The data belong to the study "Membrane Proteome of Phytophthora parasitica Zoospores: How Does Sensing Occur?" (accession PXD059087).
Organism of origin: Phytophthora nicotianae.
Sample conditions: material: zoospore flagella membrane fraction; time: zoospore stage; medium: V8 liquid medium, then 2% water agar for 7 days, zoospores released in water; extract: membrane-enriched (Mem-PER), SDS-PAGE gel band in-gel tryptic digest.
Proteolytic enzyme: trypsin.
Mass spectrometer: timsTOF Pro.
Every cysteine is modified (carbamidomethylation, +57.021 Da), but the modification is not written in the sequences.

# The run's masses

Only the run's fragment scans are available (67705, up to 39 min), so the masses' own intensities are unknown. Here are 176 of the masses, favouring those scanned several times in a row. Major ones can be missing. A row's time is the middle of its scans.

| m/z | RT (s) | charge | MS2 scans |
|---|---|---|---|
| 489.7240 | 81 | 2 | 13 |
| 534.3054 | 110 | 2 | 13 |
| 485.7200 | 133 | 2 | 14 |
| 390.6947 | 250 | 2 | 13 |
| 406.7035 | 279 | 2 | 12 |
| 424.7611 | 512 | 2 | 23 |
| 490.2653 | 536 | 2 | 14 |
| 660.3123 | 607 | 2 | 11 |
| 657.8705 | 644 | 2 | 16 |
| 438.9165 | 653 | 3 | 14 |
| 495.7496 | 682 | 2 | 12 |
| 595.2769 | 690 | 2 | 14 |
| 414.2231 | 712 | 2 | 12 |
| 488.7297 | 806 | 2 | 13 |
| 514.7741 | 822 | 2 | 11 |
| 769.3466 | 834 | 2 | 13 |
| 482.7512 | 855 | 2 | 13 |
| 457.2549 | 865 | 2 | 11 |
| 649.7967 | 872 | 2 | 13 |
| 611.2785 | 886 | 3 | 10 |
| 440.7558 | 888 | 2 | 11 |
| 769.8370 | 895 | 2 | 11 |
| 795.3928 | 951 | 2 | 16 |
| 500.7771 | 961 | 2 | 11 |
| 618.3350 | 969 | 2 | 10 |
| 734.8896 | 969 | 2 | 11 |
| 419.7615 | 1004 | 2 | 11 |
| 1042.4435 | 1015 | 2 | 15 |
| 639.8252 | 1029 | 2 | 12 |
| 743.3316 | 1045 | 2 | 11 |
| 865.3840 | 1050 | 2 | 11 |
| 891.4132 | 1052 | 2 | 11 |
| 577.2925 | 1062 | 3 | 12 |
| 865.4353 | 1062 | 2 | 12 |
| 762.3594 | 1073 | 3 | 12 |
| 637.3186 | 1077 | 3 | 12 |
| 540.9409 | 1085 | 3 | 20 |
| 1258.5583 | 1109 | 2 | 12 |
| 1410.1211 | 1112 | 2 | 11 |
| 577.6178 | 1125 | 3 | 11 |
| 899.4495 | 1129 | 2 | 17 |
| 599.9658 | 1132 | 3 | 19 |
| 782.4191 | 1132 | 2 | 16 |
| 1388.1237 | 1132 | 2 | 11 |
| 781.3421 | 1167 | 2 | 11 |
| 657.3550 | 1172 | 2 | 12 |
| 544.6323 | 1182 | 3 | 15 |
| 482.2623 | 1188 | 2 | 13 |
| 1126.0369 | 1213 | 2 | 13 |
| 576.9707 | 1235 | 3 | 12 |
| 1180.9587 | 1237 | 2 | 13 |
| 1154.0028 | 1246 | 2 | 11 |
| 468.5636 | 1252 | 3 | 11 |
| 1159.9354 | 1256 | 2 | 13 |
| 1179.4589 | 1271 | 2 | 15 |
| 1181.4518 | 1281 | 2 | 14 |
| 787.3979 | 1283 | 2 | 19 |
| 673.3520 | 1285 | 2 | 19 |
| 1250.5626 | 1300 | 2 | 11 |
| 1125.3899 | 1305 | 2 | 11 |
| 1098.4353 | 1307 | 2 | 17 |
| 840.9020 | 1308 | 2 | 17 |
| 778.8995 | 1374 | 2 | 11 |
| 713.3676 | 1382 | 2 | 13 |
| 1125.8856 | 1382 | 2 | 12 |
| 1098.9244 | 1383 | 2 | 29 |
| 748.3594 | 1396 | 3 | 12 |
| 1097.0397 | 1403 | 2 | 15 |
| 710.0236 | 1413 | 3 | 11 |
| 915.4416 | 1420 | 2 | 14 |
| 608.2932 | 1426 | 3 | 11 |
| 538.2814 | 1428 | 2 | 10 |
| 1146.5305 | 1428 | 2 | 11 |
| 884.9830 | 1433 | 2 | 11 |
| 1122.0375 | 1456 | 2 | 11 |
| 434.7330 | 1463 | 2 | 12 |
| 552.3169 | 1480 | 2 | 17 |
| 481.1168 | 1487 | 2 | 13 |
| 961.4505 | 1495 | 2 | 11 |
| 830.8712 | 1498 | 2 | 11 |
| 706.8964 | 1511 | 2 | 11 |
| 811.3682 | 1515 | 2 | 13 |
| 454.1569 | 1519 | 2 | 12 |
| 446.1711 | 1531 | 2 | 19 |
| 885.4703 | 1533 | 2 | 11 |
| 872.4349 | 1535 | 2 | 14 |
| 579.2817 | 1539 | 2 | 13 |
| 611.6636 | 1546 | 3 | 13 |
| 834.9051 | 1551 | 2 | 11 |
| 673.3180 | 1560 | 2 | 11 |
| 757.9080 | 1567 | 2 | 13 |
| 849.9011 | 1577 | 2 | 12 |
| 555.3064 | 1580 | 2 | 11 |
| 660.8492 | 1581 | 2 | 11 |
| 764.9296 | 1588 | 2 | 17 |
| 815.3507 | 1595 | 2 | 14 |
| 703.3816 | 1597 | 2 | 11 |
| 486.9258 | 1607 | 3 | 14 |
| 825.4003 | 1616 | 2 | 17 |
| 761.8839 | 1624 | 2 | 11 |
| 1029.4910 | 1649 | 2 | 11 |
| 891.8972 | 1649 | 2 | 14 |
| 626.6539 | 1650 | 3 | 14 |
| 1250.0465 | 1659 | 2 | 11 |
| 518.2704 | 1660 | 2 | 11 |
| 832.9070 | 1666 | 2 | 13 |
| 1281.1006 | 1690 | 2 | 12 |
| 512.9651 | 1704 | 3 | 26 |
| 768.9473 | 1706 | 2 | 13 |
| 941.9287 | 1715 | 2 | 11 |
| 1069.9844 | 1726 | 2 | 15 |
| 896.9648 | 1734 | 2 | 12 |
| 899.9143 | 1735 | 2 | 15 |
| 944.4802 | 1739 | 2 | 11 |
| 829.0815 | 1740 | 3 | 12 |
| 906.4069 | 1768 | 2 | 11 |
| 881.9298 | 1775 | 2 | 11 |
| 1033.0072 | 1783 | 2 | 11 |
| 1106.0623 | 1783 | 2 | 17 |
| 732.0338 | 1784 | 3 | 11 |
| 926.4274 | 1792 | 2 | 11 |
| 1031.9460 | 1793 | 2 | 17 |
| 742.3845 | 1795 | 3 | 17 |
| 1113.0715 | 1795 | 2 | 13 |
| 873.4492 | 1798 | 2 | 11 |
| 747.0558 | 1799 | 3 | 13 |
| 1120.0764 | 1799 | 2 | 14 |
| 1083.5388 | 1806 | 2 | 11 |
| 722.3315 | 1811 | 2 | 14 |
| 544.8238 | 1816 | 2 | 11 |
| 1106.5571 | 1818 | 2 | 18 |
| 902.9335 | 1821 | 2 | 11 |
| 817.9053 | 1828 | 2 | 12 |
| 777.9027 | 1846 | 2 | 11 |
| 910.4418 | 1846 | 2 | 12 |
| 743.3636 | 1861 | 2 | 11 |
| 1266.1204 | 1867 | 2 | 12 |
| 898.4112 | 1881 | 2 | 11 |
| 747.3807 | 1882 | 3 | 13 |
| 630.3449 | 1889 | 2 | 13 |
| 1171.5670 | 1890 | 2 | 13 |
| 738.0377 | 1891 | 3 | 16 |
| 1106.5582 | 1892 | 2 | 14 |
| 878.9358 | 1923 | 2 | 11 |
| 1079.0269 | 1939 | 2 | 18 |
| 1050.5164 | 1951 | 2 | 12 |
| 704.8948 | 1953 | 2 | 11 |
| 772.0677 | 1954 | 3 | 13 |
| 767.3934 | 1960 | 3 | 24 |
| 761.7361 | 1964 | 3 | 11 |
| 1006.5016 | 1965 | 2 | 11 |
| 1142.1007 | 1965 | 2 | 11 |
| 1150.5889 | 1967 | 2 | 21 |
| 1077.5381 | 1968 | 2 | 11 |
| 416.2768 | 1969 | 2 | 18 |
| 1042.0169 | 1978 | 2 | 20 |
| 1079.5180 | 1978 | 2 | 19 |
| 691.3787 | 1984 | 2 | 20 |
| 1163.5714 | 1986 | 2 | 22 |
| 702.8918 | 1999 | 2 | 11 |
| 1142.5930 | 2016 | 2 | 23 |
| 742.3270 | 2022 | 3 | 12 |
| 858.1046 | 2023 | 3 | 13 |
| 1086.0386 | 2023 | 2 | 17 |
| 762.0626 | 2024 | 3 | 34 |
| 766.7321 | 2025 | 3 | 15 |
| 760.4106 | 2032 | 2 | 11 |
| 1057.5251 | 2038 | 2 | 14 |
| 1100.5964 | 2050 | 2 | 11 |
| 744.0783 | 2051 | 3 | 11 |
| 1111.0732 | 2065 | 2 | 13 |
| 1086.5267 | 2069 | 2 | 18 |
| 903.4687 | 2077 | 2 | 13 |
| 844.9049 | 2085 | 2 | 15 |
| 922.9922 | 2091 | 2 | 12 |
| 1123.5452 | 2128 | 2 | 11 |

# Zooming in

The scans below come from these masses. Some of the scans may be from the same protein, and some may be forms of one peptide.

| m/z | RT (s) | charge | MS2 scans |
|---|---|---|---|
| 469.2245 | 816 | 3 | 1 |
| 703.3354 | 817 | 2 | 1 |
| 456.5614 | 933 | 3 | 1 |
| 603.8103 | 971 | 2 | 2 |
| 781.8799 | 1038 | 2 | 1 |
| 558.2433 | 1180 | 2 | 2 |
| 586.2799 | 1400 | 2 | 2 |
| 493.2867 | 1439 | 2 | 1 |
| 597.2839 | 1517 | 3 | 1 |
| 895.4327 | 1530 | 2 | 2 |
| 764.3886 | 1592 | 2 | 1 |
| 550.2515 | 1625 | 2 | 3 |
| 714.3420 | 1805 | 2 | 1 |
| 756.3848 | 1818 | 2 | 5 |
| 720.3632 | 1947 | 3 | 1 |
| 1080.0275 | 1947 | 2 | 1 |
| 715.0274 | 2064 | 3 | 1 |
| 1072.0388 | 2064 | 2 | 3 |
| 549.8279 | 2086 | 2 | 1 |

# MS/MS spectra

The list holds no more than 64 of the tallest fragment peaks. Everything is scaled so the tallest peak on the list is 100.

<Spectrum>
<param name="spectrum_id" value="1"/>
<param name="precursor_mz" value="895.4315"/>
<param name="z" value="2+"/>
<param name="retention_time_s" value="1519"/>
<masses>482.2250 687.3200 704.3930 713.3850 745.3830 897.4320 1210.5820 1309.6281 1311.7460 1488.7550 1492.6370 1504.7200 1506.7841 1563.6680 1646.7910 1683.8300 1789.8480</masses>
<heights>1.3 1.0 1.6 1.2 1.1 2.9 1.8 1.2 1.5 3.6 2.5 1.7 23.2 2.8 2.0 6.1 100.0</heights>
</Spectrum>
Candidate: ILAHECADANLEFMR, low
From: NADH dehydrogenase 1 alpha subcomplex subunit 8-A (AM587_10011167, W2MP53), if the peptide is right
What each peak is:
| m/z | ion |
|---|---|
| 482.2250 | b9-H2O^2 |
| 1492.6370 | y12 |
| 1563.6680 | y13 |

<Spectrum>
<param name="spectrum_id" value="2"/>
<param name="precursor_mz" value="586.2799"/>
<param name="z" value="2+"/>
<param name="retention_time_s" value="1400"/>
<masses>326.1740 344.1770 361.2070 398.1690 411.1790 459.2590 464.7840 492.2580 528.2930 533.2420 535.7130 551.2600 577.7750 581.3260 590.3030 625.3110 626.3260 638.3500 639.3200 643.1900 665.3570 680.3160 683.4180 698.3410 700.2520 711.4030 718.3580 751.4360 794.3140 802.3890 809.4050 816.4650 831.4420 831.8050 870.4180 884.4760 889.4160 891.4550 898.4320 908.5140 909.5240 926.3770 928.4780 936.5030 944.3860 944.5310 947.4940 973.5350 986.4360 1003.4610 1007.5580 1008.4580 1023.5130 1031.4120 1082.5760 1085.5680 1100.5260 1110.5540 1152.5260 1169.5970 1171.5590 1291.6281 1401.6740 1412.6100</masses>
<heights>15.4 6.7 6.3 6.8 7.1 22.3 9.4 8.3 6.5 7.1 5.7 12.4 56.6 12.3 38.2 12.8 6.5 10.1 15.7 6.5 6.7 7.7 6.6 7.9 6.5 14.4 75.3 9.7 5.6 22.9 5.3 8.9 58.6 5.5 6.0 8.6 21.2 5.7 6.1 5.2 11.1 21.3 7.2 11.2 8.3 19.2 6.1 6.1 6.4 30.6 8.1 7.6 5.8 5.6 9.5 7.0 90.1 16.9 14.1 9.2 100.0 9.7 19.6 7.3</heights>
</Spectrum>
Candidate: APNSYFMDVK, high
From: 40S ribosomal protein S27 (L916_05328, W2JF57)
What each peak is:
| m/z | ion |
|---|---|
| 344.1770 | y3-NH3 |
| 361.2070 | y3 |
| 492.2580 | y4 |
| 533.2420 | b5 |
| 577.7750 | precursor-NH3^2 |
| 639.3200 | y5 |
| 680.3160 | b6 |
| 794.3140 | b7-NH3 |
| 802.3890 | y6 |
| 889.4160 | y7 |
| 926.3770 | b8 |
| 986.4360 | y8-NH3 |
| 1003.4610 | y8 |
| 1100.5260 | y9 |
| 1171.5590 | precursor |

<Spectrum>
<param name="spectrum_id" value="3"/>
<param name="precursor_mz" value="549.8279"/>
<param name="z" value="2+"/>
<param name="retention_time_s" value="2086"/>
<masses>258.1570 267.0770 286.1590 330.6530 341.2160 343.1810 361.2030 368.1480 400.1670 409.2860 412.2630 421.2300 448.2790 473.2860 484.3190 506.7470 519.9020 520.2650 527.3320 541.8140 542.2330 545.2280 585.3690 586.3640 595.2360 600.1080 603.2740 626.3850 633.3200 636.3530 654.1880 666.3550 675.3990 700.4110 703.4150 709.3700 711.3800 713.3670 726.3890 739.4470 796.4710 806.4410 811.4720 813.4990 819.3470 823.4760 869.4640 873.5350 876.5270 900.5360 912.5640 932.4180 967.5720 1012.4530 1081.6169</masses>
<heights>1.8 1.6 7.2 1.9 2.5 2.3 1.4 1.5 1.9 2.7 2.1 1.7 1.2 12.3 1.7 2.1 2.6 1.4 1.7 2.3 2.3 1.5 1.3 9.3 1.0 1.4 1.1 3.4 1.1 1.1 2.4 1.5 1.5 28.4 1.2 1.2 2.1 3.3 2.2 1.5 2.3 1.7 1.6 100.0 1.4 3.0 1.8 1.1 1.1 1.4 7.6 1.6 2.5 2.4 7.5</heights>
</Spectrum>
Candidate: WVLNLLANR, high
From: Cellulose synthase 3 (CesA3, W2K5C6)
What each peak is:
| m/z | ion |
|---|---|
| 258.1570 | a2 |
| 286.1590 | b2 |
| 341.2160 | int LNL |
| 448.2790 | y8-NH3^2 |
| 473.2860 | y4 |
| 586.3640 | y5 |
| 700.4110 | y6 |
| 739.4470 | b6 |
| 796.4710 | y7-NH3 |
| 813.4990 | y7 |
| 912.5640 | y8 |

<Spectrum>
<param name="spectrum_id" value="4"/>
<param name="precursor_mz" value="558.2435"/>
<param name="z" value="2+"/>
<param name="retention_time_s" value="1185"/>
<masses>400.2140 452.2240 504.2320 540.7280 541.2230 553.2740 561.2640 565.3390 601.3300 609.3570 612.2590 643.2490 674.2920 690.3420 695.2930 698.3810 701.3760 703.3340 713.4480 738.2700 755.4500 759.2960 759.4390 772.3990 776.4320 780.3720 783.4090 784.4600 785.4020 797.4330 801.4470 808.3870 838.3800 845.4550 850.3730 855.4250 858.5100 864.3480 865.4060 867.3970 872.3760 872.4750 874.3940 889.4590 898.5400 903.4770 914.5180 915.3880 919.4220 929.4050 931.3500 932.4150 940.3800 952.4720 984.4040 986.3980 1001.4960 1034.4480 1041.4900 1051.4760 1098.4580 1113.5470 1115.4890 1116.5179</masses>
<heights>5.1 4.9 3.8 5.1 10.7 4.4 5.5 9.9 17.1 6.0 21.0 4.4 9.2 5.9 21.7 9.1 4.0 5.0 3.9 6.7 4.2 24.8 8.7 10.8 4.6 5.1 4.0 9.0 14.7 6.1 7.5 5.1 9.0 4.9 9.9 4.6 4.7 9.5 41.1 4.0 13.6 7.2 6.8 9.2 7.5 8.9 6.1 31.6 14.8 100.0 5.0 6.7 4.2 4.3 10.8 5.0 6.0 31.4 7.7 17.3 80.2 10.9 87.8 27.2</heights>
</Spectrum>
Candidate: WGLM(ox)CYNR, high
From: Cellulose synthase 3 (CesA3, W2K5C6)
What each peak is:
| m/z | ion |
|---|---|
| 452.2240 | y3 |
| 504.2320 | b4 |
| 612.2590 | y4 |
| 695.2930 | y5-CH4SO |
| 759.2960 | y5 |
| 808.3870 | y6-CH4SO |
| 865.4060 | y7-CH4SO |
| 872.3760 | y6 |
| 929.4050 | y7 |
| 1115.4890 | precursor |

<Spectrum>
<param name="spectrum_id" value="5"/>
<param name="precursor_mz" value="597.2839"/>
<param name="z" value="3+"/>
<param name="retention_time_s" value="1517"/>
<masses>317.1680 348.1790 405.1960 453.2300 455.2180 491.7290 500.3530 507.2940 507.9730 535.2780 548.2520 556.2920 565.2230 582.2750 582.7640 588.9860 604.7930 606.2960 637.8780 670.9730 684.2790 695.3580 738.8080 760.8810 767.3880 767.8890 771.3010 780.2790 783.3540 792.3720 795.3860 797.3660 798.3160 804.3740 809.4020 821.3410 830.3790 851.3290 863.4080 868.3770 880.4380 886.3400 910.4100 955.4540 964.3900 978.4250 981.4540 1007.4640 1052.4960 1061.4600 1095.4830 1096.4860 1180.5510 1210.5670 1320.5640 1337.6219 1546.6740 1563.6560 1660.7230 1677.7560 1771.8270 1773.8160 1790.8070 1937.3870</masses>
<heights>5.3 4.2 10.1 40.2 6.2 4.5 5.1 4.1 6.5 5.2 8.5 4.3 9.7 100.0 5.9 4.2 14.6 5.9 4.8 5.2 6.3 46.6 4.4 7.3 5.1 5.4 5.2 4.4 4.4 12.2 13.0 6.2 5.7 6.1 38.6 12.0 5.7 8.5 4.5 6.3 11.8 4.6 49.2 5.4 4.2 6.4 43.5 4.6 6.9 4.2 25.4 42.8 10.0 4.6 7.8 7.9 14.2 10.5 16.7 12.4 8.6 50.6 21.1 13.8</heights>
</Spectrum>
Candidate: ILAHECADANLEFMR, high
From: NADH dehydrogenase 1 alpha subcomplex subunit 8-A (AM587_10011167, W2MP53)
What each peak is:
| m/z | ion |
|---|---|
| 348.1790 | y5^2 |
| 453.2300 | y3 |
| 548.2520 | b10^2 |
| 582.2750 | y4 |
| 604.7930 | b11^2 |
| 695.3580 | y5 |
| 767.3880 | a7 |
| 792.3720 | y6-NH3 |
| 795.3860 | b7 |
| 809.4020 | y6 |
| 830.3790 | y14-NH3^2 |
| 863.4080 | y7-NH3 |
| 880.4380 | y7 |
| 910.4100 | b8 |
| 978.4250 | y8-NH3 |
| 981.4540 | b9 |
| 1095.4830 | b10 |
| 1337.6219 | b12 |
| 1563.6560 | y13 |

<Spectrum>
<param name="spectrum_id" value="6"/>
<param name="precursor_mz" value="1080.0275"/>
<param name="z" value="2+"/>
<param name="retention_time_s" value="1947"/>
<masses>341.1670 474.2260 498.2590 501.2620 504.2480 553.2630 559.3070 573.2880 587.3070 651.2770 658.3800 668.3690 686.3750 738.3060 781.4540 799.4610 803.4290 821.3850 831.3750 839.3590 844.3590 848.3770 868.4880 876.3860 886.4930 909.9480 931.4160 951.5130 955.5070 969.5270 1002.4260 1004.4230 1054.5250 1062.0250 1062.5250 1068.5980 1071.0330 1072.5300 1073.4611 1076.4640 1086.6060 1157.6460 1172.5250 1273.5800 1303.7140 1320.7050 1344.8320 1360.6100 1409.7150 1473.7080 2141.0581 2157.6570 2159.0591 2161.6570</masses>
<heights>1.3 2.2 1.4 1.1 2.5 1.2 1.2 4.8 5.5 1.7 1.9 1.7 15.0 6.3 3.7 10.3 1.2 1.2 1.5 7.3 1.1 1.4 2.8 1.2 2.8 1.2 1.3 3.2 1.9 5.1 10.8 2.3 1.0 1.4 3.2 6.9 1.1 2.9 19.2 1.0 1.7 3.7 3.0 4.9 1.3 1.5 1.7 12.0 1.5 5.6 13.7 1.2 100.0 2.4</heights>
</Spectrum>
Candidate: LIDSSAVLSTVAYTSM(ox)QDGGK, high
From: Cellulose synthase 3 (CesA3, W2K5C6)
What each peak is:
| m/z | ion |
|---|---|
| 498.2590 | b5-H2O |
| 504.2480 | y5 |
| 559.3070 | a6 |
| 587.3070 | b6 |
| 651.2770 | y6 |
| 658.3800 | a7 |
| 668.3690 | b7-H2O |
| 686.3750 | b7 |
| 738.3060 | y7 |
| 781.4540 | b8-H2O |
| 799.4610 | b8 |
| 839.3590 | y8 |
| 868.4880 | b9-H2O |
| 886.4930 | b9 |
| 969.5270 | b10-H2O |
| 1002.4260 | y9 |
| 1068.5980 | b11-H2O |
| 1071.0330 | precursor-H2O^2 |
| 1073.4611 | y10 |
| 1086.6060 | b11 |
| 1157.6460 | b12 |
| 1172.5250 | y11 |
| 1273.5800 | y12 |
| 1320.7050 | b13 |
| 1360.6100 | y13 |
| 1473.7080 | y14 |
| 2159.0591 | precursor |

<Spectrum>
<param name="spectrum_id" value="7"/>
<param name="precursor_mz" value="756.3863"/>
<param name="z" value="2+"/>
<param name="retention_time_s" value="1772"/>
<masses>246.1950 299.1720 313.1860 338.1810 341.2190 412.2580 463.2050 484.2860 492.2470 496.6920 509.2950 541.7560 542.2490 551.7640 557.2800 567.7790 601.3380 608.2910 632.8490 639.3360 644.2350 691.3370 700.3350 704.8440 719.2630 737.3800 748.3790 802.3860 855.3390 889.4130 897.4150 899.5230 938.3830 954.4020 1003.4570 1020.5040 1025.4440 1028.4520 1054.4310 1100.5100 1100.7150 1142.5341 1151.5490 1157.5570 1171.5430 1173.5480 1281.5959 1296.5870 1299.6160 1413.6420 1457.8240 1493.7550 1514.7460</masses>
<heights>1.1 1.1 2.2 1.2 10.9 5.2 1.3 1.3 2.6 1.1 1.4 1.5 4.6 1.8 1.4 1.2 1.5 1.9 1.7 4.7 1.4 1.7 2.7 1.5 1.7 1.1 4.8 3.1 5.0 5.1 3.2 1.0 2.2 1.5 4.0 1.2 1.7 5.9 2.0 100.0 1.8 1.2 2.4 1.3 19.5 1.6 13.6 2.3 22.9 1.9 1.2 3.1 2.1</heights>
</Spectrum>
Compared with scan 2, this peptide measures about 340.21 Da heavier. Shared peaks include scan 2's y4, y6, y7, y8 and y9.
Candidate: LVQAPNSYFMDVK, high
From: 40S ribosomal protein S27 (L916_05328, W2JF57)
What each peak is:
| m/z | ion |
|---|---|
| 299.1720 | int VQA |
| 341.2190 | b3 |
| 412.2580 | b4 |
| 492.2470 | y4 |
| 541.7560 | y9-H2O^2 |
| 542.2490 | y9-NH3^2 |
| 691.3370 | y12-NH3^2 |
| 802.3860 | y6 |
| 889.4130 | y7 |
| 1003.4570 | y8 |
| 1020.5040 | b9 |
| 1100.5100 | y9 |
| 1151.5490 | b10 |
| 1171.5430 | y10 |
| 1281.5959 | y11-H2O |
| 1299.6160 | y11 |

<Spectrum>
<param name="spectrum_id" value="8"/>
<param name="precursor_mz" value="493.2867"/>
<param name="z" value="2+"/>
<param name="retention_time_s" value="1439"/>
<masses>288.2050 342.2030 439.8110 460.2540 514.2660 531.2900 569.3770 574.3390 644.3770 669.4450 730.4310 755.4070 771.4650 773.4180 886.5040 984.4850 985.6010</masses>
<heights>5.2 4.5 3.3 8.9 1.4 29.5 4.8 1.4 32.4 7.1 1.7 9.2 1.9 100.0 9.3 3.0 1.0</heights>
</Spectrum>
Candidate: VIEIAGDLR, high
From: Cellulose synthase 3 (CesA3, W2K5C6)
What each peak is:
| m/z | ion |
|---|---|
| 288.2050 | y2 |
| 342.2030 | b3 |
| 460.2540 | y4 |
| 514.2660 | y5-NH3 |
| 531.2900 | y5 |
| 644.3770 | y6 |
| 755.4070 | y7-H2O |
| 773.4180 | y7 |
| 886.5040 | y8 |

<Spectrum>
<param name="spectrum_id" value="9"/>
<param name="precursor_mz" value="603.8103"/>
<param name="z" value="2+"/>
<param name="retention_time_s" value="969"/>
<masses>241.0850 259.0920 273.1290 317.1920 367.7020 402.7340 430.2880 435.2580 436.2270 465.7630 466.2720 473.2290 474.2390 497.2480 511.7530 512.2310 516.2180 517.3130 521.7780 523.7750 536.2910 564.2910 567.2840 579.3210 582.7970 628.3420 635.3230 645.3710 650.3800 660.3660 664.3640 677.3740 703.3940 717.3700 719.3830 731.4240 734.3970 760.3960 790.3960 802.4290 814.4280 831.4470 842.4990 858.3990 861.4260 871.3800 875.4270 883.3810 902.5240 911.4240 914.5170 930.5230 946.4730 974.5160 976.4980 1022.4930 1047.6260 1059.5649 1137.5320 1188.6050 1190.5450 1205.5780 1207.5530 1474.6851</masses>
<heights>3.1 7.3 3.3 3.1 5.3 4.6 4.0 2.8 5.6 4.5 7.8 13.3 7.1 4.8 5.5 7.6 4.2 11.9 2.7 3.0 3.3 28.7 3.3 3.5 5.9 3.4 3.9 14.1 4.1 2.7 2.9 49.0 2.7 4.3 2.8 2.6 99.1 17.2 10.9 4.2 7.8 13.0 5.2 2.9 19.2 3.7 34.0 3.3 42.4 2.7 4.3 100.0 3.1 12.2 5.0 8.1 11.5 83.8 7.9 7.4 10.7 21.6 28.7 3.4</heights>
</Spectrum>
Candidate: VGAHAQLGPVEE, high
From: Cellulose synthase 3 (CesA3, W2K5C6)
What each peak is:
| m/z | ion |
|---|---|
| 259.0920 | y2-H2O |
| 367.7020 | b8^2 |
| 436.2270 | b5 |
| 465.7630 | b10^2 |
| 473.2290 | y4 |
| 512.2310 | y5-H2O |
| 521.7780 | b11-NH3^2 |
| 564.2910 | b6 |
| 677.3740 | b7 |
| 717.3700 | b8-NH3 |
| 734.3970 | b8 |
| 814.4280 | b9-NH3 |
| 831.4470 | b9 |
| 902.5240 | a10 |
| 930.5230 | b10 |
| 1059.5649 | b11 |

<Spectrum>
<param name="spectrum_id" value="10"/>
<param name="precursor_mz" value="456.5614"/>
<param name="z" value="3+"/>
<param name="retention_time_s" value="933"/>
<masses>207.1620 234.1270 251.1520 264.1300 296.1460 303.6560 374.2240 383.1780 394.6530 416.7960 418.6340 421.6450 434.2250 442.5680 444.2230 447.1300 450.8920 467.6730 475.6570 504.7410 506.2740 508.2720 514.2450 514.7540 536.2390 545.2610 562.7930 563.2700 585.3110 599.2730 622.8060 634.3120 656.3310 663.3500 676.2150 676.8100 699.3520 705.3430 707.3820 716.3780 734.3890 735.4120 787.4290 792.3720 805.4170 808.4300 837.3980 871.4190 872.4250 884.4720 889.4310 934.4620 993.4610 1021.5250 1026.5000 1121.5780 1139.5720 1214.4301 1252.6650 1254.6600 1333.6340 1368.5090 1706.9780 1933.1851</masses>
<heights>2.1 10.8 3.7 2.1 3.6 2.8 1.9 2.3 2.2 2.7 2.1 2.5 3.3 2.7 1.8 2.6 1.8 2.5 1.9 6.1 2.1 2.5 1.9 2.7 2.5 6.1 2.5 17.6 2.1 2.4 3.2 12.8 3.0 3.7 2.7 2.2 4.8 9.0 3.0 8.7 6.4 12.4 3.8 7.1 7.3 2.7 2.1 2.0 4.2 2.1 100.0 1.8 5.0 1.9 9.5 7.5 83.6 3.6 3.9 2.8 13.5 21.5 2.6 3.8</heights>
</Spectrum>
Candidate: DLLHPSAAEEASK, fairly high
From: 40S ribosomal protein S27 (L916_05328, W2JF57)
What each peak is:
| m/z | ion |
|---|---|
| 251.1520 | int LH |
| 434.2250 | y4 |
| 450.8920 | precursor-NH3^3 |
| 504.7410 | y10-H2O^2 |
| 545.2610 | y5-H2O |
| 563.2700 | y5 |
| 634.3120 | y6 |
| 663.3500 | b6 |
| 705.3430 | y7 |
| 716.3780 | b7-H2O |
| 734.3890 | b7 |
| 787.4290 | b8-H2O |
| 792.3720 | y8 |
| 805.4170 | b8 |
| 871.4190 | y9-H2O |
| 889.4310 | y9 |
| 934.4620 | b9 |
| 1026.5000 | y10 |
| 1121.5780 | y11-H2O |
| 1139.5720 | y11 |
| 1252.6650 | y12 |

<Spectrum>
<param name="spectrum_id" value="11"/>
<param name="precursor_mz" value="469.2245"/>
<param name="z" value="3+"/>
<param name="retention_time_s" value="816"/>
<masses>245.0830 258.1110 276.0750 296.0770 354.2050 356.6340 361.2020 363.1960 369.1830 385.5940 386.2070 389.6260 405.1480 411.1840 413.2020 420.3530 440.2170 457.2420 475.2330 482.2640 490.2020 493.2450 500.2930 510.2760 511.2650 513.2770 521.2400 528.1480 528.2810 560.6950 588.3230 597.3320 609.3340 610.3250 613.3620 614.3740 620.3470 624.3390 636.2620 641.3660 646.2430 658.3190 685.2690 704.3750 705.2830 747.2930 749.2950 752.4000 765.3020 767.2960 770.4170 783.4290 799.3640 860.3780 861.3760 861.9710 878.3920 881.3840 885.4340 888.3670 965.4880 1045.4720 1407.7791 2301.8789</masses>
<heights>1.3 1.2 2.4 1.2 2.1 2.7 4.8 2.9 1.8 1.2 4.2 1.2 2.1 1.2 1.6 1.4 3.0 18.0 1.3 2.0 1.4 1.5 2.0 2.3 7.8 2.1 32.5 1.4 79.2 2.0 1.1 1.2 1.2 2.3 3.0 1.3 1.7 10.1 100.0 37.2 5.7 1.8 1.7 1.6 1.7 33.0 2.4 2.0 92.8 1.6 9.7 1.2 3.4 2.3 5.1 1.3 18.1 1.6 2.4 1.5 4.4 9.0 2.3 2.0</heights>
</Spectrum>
Candidate: KEQAALEDCWR, high
From: NADH dehydrogenase 1 alpha subcomplex subunit 8-A (AM587_10011167, W2MP53)
What each peak is:
| m/z | ion |
|---|---|
| 258.1110 | int EQ |
| 361.2020 | y2 |
| 369.1830 | b3-NH3 |
| 386.2070 | b3 |
| 440.2170 | b4-NH3 |
| 457.2420 | b4 |
| 510.2760 | b5-H2O |
| 511.2650 | b5-NH3 |
| 521.2400 | y3 |
| 528.2810 | b5 |
| 624.3390 | b6-NH3 |
| 636.2620 | y4 |
| 641.3660 | b6 |
| 747.2930 | y5-H2O |
| 752.4000 | b7-H2O |
| 765.3020 | y5 |
| 770.4170 | b7 |
| 860.3780 | y6-H2O |
| 861.3760 | y6-NH3 |
| 878.3920 | y6 |
| 885.4340 | b8 |
| 1045.4720 | b9 |

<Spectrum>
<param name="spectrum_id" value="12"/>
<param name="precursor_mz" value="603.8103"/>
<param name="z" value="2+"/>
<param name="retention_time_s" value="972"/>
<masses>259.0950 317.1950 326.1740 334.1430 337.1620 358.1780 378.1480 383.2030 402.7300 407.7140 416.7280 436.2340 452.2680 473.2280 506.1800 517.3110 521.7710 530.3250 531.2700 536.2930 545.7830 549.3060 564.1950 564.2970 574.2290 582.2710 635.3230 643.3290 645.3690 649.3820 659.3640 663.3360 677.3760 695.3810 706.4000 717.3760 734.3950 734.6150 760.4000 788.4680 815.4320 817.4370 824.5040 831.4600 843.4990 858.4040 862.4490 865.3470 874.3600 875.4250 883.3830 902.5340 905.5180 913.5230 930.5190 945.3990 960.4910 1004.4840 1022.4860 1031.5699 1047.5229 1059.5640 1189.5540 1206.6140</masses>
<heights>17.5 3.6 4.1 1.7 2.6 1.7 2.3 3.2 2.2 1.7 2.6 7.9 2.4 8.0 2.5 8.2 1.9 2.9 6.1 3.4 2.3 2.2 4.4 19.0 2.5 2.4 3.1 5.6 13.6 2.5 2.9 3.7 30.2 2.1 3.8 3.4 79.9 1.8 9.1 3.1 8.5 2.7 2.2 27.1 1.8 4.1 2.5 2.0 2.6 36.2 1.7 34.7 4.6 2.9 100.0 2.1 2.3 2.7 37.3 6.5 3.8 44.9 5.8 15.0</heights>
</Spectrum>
Same precursor as scan 9 and at about the same time. The peaks in common include scan 9's b5, b6, b7, b8, b9, b10, b11 and y4.
Candidate: VGAHAQLGPVEE, high
From: Cellulose synthase 3 (CesA3, W2K5C6)
What each peak is:
| m/z | ion |
|---|---|
| 259.0950 | y2-H2O |
| 326.1740 | int PVE |
| 337.1620 | int HAQ |
| 407.7140 | b9-NH3^2 |
| 436.2340 | b5 |
| 473.2280 | y4 |
| 521.7710 | b11-NH3^2 |
| 536.2930 | a6 |
| 564.2970 | b6 |
| 643.3290 | y6 |
| 649.3820 | a7 |
| 659.3640 | b7-H2O |
| 677.3760 | b7 |
| 706.4000 | a8 |
| 717.3760 | b8-NH3 |
| 734.3950 | b8 |
| 831.4600 | b9 |
| 930.5190 | b10 |
| 1031.5699 | a11 |
| 1059.5640 | b11 |
| 1206.6140 | precursor |

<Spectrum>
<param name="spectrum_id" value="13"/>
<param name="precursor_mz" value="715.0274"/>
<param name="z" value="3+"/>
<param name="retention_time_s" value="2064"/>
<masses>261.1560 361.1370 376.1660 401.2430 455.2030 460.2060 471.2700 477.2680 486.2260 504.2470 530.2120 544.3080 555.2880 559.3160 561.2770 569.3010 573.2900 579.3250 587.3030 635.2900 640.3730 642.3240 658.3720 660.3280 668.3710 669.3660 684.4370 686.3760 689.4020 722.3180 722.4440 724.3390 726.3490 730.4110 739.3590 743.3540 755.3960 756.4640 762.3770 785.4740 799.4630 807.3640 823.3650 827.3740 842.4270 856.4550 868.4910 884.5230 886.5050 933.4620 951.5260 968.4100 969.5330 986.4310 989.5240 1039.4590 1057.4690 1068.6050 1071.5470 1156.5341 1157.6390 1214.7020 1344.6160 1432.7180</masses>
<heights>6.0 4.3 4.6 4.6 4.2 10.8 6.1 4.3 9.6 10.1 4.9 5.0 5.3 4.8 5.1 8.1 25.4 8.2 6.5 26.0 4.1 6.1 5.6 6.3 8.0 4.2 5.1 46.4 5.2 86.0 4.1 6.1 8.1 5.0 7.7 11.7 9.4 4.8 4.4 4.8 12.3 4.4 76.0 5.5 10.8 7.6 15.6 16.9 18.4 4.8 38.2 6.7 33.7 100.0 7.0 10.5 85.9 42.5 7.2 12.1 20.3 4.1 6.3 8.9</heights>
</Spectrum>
Relative to scan 6, this peptide measures about 15.98 Da lighter. Shared peaks include scan 6's b6, b7, b8, b9, b12 and y5. Shifted by that mass: scan 6's y6 to 635.2900, y7 to 722.3180, y8 to 823.3650, y9 to 986.4310, y10 to 1057.4690.
Candidate: LIDSSAVLSTVAYTSMQDGGK, high
From: Cellulose synthase 3 (CesA3, W2K5C6)
What each peak is:
| m/z | ion |
|---|---|
| 261.1560 | y3 |
| 361.1370 | int DSSA |
| 401.2430 | int VLST |
| 486.2260 | y5-H2O |
| 504.2470 | y5 |
| 559.3160 | a6 |
| 569.3010 | b6-H2O |
| 587.3030 | b6 |
| 635.2900 | y6 |
| 668.3710 | b7-H2O |
| 686.3760 | b7 |
| 722.3180 | y7 |
| 799.4630 | b8 |
| 823.3650 | y8 |
| 868.4910 | b9-H2O |
| 886.5050 | b9 |
| 968.4100 | y9-H2O |
| 969.5330 | b10-H2O |
| 986.4310 | y9 |
| 1039.4590 | y10-H2O |
| 1057.4690 | y10 |
| 1068.6050 | b11-H2O |
| 1156.5341 | y11 |
| 1157.6390 | b12 |
| 1344.6160 | y13 |

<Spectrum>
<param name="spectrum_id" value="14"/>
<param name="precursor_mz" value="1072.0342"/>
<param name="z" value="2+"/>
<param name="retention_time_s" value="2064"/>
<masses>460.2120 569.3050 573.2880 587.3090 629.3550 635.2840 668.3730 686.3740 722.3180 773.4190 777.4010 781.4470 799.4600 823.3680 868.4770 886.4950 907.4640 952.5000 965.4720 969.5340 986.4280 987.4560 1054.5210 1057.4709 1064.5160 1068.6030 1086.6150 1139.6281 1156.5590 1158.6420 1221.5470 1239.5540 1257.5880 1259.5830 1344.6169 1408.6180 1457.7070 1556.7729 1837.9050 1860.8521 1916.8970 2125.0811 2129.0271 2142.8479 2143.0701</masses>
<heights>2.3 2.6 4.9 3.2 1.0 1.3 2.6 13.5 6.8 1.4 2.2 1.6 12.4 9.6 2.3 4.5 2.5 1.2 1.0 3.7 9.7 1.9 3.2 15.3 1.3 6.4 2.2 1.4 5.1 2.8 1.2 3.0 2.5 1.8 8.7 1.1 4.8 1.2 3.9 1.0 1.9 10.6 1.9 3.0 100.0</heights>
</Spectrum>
The same neutral mass as scan 13, in a different charge state and at about the same time. The peaks in common include that scan's b8, b9, y6, y7, y8, y9, y10 and y13.
Candidate: LIDSSAVLSTVAYTSMQDGGK, high
From: Cellulose synthase 3 (CesA3, W2K5C6)
What each peak is:
| m/z | ion |
|---|---|
| 587.3090 | b6 |
| 635.2840 | y6 |
| 668.3730 | b7-H2O |
| 686.3740 | b7 |
| 722.3180 | y7 |
| 781.4470 | b8-H2O |
| 799.4600 | b8 |
| 823.3680 | y8 |
| 868.4770 | b9-H2O |
| 886.4950 | b9 |
| 969.5340 | b10-H2O |
| 986.4280 | y9 |
| 1057.4709 | y10 |
| 1068.6030 | b11-H2O |
| 1086.6150 | b11 |
| 1139.6281 | b12-H2O |
| 1257.5880 | y12 |
| 1344.6169 | y13 |
| 1457.7070 | y14 |
| 1556.7729 | y15 |
| 1916.8970 | y19 |
| 2143.0701 | precursor |

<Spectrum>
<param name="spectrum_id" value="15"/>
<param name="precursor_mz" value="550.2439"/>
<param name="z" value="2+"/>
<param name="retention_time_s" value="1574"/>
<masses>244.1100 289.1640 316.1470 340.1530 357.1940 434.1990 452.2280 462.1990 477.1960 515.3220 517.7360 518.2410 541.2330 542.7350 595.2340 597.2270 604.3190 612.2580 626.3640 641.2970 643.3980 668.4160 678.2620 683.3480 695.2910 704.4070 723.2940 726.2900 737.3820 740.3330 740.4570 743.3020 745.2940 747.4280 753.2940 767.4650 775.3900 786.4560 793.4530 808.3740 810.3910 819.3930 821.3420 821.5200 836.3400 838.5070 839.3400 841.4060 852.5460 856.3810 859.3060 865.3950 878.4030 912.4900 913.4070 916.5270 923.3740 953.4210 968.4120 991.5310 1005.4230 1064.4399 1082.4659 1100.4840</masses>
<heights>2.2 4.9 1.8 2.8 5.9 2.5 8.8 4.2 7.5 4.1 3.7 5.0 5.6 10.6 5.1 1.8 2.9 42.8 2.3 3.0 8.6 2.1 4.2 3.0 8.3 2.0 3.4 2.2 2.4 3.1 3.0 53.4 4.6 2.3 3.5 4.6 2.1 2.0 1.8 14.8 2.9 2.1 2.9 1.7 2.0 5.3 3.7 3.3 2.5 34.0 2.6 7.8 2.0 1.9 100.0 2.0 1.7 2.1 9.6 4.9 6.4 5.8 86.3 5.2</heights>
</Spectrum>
Compared with scan 4, the neutral mass is about 16.00 Da lighter. The peaks in common include that scan's y3 and y4. Shifted by that mass: scan 4's y5 to 743.3020, y6 to 856.3810, y7 to 913.4070.
Candidate: WGLMCYNR, high
From: Cellulose synthase 3 (CesA3, W2K5C6)
What each peak is:
| m/z | ion |
|---|---|
| 244.1100 | b2 |
| 289.1640 | y2 |
| 357.1940 | b3 |
| 452.2280 | y3 |
| 595.2340 | y4-NH3 |
| 612.2580 | y4 |
| 743.3020 | y5 |
| 856.3810 | y6 |
| 913.4070 | y7 |

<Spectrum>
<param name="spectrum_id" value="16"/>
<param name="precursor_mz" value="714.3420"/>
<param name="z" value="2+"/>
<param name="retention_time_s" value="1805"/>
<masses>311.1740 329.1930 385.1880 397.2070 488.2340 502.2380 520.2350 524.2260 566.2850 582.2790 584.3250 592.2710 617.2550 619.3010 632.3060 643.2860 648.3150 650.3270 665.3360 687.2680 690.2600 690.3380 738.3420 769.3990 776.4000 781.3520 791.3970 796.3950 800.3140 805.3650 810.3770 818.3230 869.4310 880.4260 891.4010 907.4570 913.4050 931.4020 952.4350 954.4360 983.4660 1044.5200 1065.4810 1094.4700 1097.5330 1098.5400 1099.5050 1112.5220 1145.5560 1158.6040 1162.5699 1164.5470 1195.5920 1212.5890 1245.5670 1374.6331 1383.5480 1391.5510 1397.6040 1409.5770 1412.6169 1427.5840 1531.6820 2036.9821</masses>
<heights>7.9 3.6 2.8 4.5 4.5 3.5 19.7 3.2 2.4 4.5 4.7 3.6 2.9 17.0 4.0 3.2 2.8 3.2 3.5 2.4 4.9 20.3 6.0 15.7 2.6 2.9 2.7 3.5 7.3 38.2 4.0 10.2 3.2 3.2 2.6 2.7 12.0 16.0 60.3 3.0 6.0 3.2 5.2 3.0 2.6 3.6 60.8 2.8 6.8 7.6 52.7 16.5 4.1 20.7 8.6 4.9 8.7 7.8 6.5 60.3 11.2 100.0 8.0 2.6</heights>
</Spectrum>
Candidate: NTIFFDAVQCGR, high
From: Cellulose synthase 3 (CesA3, W2K5C6)
What each peak is:
| m/z | ion |
|---|---|
| 311.1740 | b3-H2O |
| 520.2350 | y4 |
| 619.3010 | y5 |
| 648.3150 | y11-H2O^2 |
| 690.3380 | y6 |
| 738.3420 | b6 |
| 805.3650 | y7 |
| 952.4350 | y8 |
| 1099.5050 | y9 |
| 1212.5890 | y10 |

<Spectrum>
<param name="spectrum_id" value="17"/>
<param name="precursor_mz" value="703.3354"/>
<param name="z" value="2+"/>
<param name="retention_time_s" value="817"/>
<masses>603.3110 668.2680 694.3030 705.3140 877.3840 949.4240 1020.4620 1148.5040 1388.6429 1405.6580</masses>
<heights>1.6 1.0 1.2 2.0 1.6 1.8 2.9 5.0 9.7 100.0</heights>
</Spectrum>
Candidate: KEQAALEDCWR, fairly high
From: NADH dehydrogenase 1 alpha subcomplex subunit 8-A (AM587_10011167, W2MP53)
What each peak is:
| m/z | ion |
|---|---|
| 949.4240 | y7 |
| 1020.4620 | y8 |
| 1148.5040 | y9 |
| 1405.6580 | precursor |

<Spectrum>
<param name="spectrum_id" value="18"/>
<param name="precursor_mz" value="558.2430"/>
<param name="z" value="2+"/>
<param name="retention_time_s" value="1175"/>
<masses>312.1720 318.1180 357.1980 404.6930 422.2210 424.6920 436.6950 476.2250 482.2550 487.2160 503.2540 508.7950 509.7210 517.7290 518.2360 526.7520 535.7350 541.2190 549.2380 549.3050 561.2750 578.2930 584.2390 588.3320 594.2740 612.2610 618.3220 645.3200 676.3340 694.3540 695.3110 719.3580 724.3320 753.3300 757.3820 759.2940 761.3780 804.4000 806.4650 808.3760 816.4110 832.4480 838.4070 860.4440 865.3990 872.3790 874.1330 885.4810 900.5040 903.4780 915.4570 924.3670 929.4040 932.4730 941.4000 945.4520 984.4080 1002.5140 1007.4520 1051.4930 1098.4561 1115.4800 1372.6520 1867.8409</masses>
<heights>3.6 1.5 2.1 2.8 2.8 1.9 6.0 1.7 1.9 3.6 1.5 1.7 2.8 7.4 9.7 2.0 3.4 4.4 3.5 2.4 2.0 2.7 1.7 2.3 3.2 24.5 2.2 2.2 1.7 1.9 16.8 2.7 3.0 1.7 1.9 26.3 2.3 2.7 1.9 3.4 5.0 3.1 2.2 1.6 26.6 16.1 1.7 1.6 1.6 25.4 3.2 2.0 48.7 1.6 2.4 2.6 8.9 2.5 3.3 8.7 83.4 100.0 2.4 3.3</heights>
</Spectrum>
The same precursor as scan 4 and at about the same time. Recurring here: that scan's y4, y5, y6 and y7.
Candidate: WGLM(ox)CYNR, fairly high
From: Cellulose synthase 3 (CesA3, W2K5C6)
What each peak is:
| m/z | ion |
|---|---|
| 357.1980 | b3 |
| 404.6930 | y6-CH4SO^2 |
| 436.6950 | y6^2 |
| 549.2380 | precursor-H2O^2 |
| 612.2610 | y4 |
| 759.2940 | y5 |
| 872.3790 | y6 |
| 929.4040 | y7 |
| 1115.4800 | precursor |

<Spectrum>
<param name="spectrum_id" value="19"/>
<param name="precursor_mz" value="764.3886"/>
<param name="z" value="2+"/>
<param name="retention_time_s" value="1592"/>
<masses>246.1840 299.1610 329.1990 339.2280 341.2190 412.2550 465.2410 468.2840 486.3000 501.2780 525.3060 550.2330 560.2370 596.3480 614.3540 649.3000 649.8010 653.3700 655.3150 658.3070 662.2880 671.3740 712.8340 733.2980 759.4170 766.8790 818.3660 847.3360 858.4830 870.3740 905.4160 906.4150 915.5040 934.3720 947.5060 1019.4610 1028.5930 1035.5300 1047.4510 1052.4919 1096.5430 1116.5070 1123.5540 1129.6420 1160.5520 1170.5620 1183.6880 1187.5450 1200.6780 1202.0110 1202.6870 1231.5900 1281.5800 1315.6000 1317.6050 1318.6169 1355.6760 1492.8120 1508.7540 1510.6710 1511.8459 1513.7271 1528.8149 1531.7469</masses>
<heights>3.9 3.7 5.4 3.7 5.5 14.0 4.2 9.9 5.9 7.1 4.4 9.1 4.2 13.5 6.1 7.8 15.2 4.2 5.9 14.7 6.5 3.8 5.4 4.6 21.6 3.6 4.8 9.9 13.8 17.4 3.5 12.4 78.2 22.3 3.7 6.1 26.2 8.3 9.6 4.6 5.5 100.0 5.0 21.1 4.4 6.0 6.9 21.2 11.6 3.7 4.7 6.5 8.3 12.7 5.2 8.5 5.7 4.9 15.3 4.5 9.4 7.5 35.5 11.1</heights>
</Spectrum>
Relative to scan 7, the neutral mass is about 16.00 Da heavier. Shared peaks include that scan's b3 and b4. Shifted by that mass: scan 7's y7 to 905.4160, y8 to 1019.4610, y9 to 1116.5070, y10 to 1187.5450, y11 to 1315.6000.
Candidate: LVQAPNSYFM(ox)DVK, high
From: 40S ribosomal protein S27 (L916_05328, W2JF57)
What each peak is:
| m/z | ion |
|---|---|
| 246.1840 | y2 |
| 341.2190 | b3 |
| 412.2550 | b4 |
| 550.2330 | y9-NH3^2 |
| 649.3000 | y11-H2O^2 |
| 649.8010 | y11-NH3^2 |
| 655.3150 | y5 |
| 658.3070 | y11^2 |
| 818.3660 | y6 |
| 905.4160 | y7 |
| 1019.4610 | y8 |
| 1116.5070 | y9 |
| 1123.5540 | y10-CH4SO |
| 1187.5450 | y10 |
| 1315.6000 | y11 |
Apparently also in the isolation window: AASVATIGVQLNTGAR (2+, m/z 764.93): b7 614.3540, b8 671.3740, y7 759.4170, y8 858.4830, y9 915.5040, y10 1028.5930, y11 1129.6420, y12 1200.6780

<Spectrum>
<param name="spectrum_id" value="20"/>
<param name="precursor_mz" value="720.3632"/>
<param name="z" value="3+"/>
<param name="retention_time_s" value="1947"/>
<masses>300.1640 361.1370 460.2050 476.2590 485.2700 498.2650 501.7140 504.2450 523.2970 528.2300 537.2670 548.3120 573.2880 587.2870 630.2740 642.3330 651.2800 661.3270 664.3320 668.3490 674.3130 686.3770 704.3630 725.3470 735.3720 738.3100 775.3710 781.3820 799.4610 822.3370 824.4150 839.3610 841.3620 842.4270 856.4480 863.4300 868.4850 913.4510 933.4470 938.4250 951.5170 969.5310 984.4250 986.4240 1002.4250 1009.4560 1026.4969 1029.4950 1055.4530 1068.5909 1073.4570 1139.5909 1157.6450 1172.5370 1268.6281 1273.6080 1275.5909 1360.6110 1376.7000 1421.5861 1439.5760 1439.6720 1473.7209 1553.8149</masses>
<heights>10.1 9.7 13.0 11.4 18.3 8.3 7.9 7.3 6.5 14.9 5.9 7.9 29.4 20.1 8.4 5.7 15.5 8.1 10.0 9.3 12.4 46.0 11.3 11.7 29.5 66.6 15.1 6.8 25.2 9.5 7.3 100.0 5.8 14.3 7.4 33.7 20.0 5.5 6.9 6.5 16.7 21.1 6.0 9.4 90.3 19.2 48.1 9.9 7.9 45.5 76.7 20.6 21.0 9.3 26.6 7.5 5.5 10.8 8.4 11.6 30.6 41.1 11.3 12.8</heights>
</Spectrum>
Same neutral mass as scan 6, in a different charge state and at about the same time. The peaks in common include scan 6's y5, y6, y7, y8, y9, y10, y11 and y13.
Candidate: LIDSSAVLSTVAYTSM(ox)QDGGK, fairly high
From: Cellulose synthase 3 (CesA3, W2K5C6)
What each peak is:
| m/z | ion |
|---|---|
| 361.1370 | int DSSA |
| 498.2650 | b5-H2O |
| 501.7140 | y9^2 |
| 504.2450 | y5 |
| 528.2300 | y10-H2O^2 |
| 651.2800 | y6 |
| 674.3130 | y7-CH4SO |
| 686.3770 | b7 |
| 738.3100 | y7 |
| 799.4610 | b8 |
| 822.3370 | y8-NH3 |
| 839.3610 | y8 |
| 868.4850 | b9-H2O |
| 938.4250 | y9-CH4SO |
| 969.5310 | b10-H2O |
| 984.4250 | y9-H2O |
| 1002.4250 | y9 |
| 1055.4530 | y10-H2O |
| 1068.5909 | b11-H2O |
| 1073.4570 | y10 |
| 1157.6450 | b12 |
| 1172.5370 | y11 |
| 1360.6110 | y13 |
Apparently also in the isolation window: VAELYQAMESLGK (2+, m/z 719.87): y6 664.3320, b6 704.3630, y7 735.3720, y8 863.4300, y9 1026.4969, y11 1268.6281

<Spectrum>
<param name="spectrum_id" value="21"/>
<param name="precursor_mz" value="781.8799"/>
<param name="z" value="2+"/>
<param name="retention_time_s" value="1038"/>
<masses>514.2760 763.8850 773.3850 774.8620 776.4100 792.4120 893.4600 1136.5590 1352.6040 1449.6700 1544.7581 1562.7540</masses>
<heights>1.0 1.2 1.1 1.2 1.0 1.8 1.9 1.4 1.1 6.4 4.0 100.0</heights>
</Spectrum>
Candidate: LPETDNTSLTCAAR(me), very low
From: NADH dehydrogenase 1 alpha subcomplex subunit 8-A (AM587_10011167, W2MP53), if the peptide is right
What each peak is:
| m/z | ion |
|---|---|
| 792.4120 | y7 |
| 893.4600 | y8 |
| 1352.6040 | y12 |
| 1449.6700 | y13 |
| 1562.7540 | precursor |

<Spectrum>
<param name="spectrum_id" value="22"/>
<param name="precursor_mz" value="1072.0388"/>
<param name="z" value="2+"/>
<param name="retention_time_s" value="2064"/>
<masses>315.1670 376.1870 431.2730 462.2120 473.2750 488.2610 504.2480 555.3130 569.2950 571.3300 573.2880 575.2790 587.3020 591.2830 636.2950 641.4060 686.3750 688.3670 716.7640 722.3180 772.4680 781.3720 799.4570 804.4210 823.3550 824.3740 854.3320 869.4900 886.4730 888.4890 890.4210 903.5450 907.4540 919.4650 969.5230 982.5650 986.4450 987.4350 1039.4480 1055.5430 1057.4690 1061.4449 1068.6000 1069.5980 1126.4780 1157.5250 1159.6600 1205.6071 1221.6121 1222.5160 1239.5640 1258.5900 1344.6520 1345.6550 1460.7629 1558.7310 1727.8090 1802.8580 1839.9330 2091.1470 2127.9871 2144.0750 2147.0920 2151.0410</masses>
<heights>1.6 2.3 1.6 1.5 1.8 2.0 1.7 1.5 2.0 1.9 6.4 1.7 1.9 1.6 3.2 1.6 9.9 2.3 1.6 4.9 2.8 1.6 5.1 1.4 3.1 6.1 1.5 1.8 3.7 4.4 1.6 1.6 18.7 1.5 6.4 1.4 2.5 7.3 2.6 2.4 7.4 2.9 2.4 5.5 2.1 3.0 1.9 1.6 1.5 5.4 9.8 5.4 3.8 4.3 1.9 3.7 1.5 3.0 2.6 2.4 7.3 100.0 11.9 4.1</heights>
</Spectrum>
Same neutral mass as scan 13, in a different charge state and at about the same time. Recurring here: scan 13's b6, b7, b8, y5, y7, y8 and y10.
Candidate: LIDSSAVLSTVAYTSMQDGGK, fairly high
From: Cellulose synthase 3 (CesA3, W2K5C6)
What each peak is:
| m/z | ion |
|---|---|
| 376.1870 | y4 |
| 504.2480 | y5 |
| 569.2950 | b6-H2O |
| 587.3020 | b6 |
| 686.3750 | b7 |
| 722.3180 | y7 |
| 799.4570 | b8 |
| 823.3550 | y8 |
| 886.4730 | b9 |
| 969.5230 | b10-H2O |
| 1039.4480 | y10-H2O |
| 1057.4690 | y10 |
| 1068.6000 | b11-H2O |
| 1239.5640 | y12-H2O |

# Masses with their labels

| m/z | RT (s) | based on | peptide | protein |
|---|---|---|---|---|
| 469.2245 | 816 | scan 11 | KEQAALEDCWR | NADH dehydrogenase 1 alpha subcomplex subunit 8-A (W2MP53) |
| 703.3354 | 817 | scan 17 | KEQAALEDCWR | NADH dehydrogenase 1 alpha subcomplex subunit 8-A (W2MP53) |
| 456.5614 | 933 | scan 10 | DLLHPSAAEEASK | 40S ribosomal protein S27 (W2JF57) |
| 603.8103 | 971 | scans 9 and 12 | VGAHAQLGPVEE | CesA3 |
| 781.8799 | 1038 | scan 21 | LPETDNTSLTCAAR(me) (only a guess) | NADH dehydrogenase 1 alpha subcomplex subunit 8-A (W2MP53), if the peptide is right |
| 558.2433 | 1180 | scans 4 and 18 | WGLM(ox)CYNR | CesA3 |
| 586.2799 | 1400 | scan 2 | APNSYFMDVK | 40S ribosomal protein S27 (W2JF57) |
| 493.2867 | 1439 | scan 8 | VIEIAGDLR | CesA3 |
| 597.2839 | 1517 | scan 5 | ILAHECADANLEFMR | NADH dehydrogenase 1 alpha subcomplex subunit 8-A (W2MP53) |
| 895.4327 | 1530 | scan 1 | ILAHECADANLEFMR (uncertain) | NADH dehydrogenase 1 alpha subcomplex subunit 8-A (W2MP53), if the peptide is right |
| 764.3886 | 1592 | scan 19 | LVQAPNSYFM(ox)DVK | 40S ribosomal protein S27 (W2JF57) |
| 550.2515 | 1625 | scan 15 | WGLMCYNR | CesA3 |
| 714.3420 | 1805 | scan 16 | NTIFFDAVQCGR | CesA3 |
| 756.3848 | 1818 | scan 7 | LVQAPNSYFMDVK | 40S ribosomal protein S27 (W2JF57) |
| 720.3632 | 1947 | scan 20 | LIDSSAVLSTVAYTSM(ox)QDGGK | CesA3 |
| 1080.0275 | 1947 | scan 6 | LIDSSAVLSTVAYTSM(ox)QDGGK | CesA3 |
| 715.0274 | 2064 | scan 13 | LIDSSAVLSTVAYTSMQDGGK | CesA3 |
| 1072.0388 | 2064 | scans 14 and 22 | LIDSSAVLSTVAYTSMQDGGK | CesA3 |
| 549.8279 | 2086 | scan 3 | WVLNLLANR | CesA3 |

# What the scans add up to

- Scans 2, 7, 10 and 19: 3 peptides of 40S ribosomal protein S27 (L916_05328, W2JF57). These scans cover residues 4-16 and 22-34 of its 147 residues.
- Scans 3, 4, 6, 8, 9, 12, 13, 14, 15, 16, 18, 20 and 22: 6 peptides of Cellulose synthase 3 (CesA3, W2K5C6). These scans cover residues 176-196, 230-249, 607-615, 783-794 and 970-978 of its 1142 residues.
- Scans 5, 11 and 17: 2 peptides of NADH dehydrogenase 1 alpha subcomplex subunit 8-A (AM587_10011167, W2MP53). These scans cover residues 24-38 and 94-104 of its 116 residues. Scans 1 and 21 may belong here too.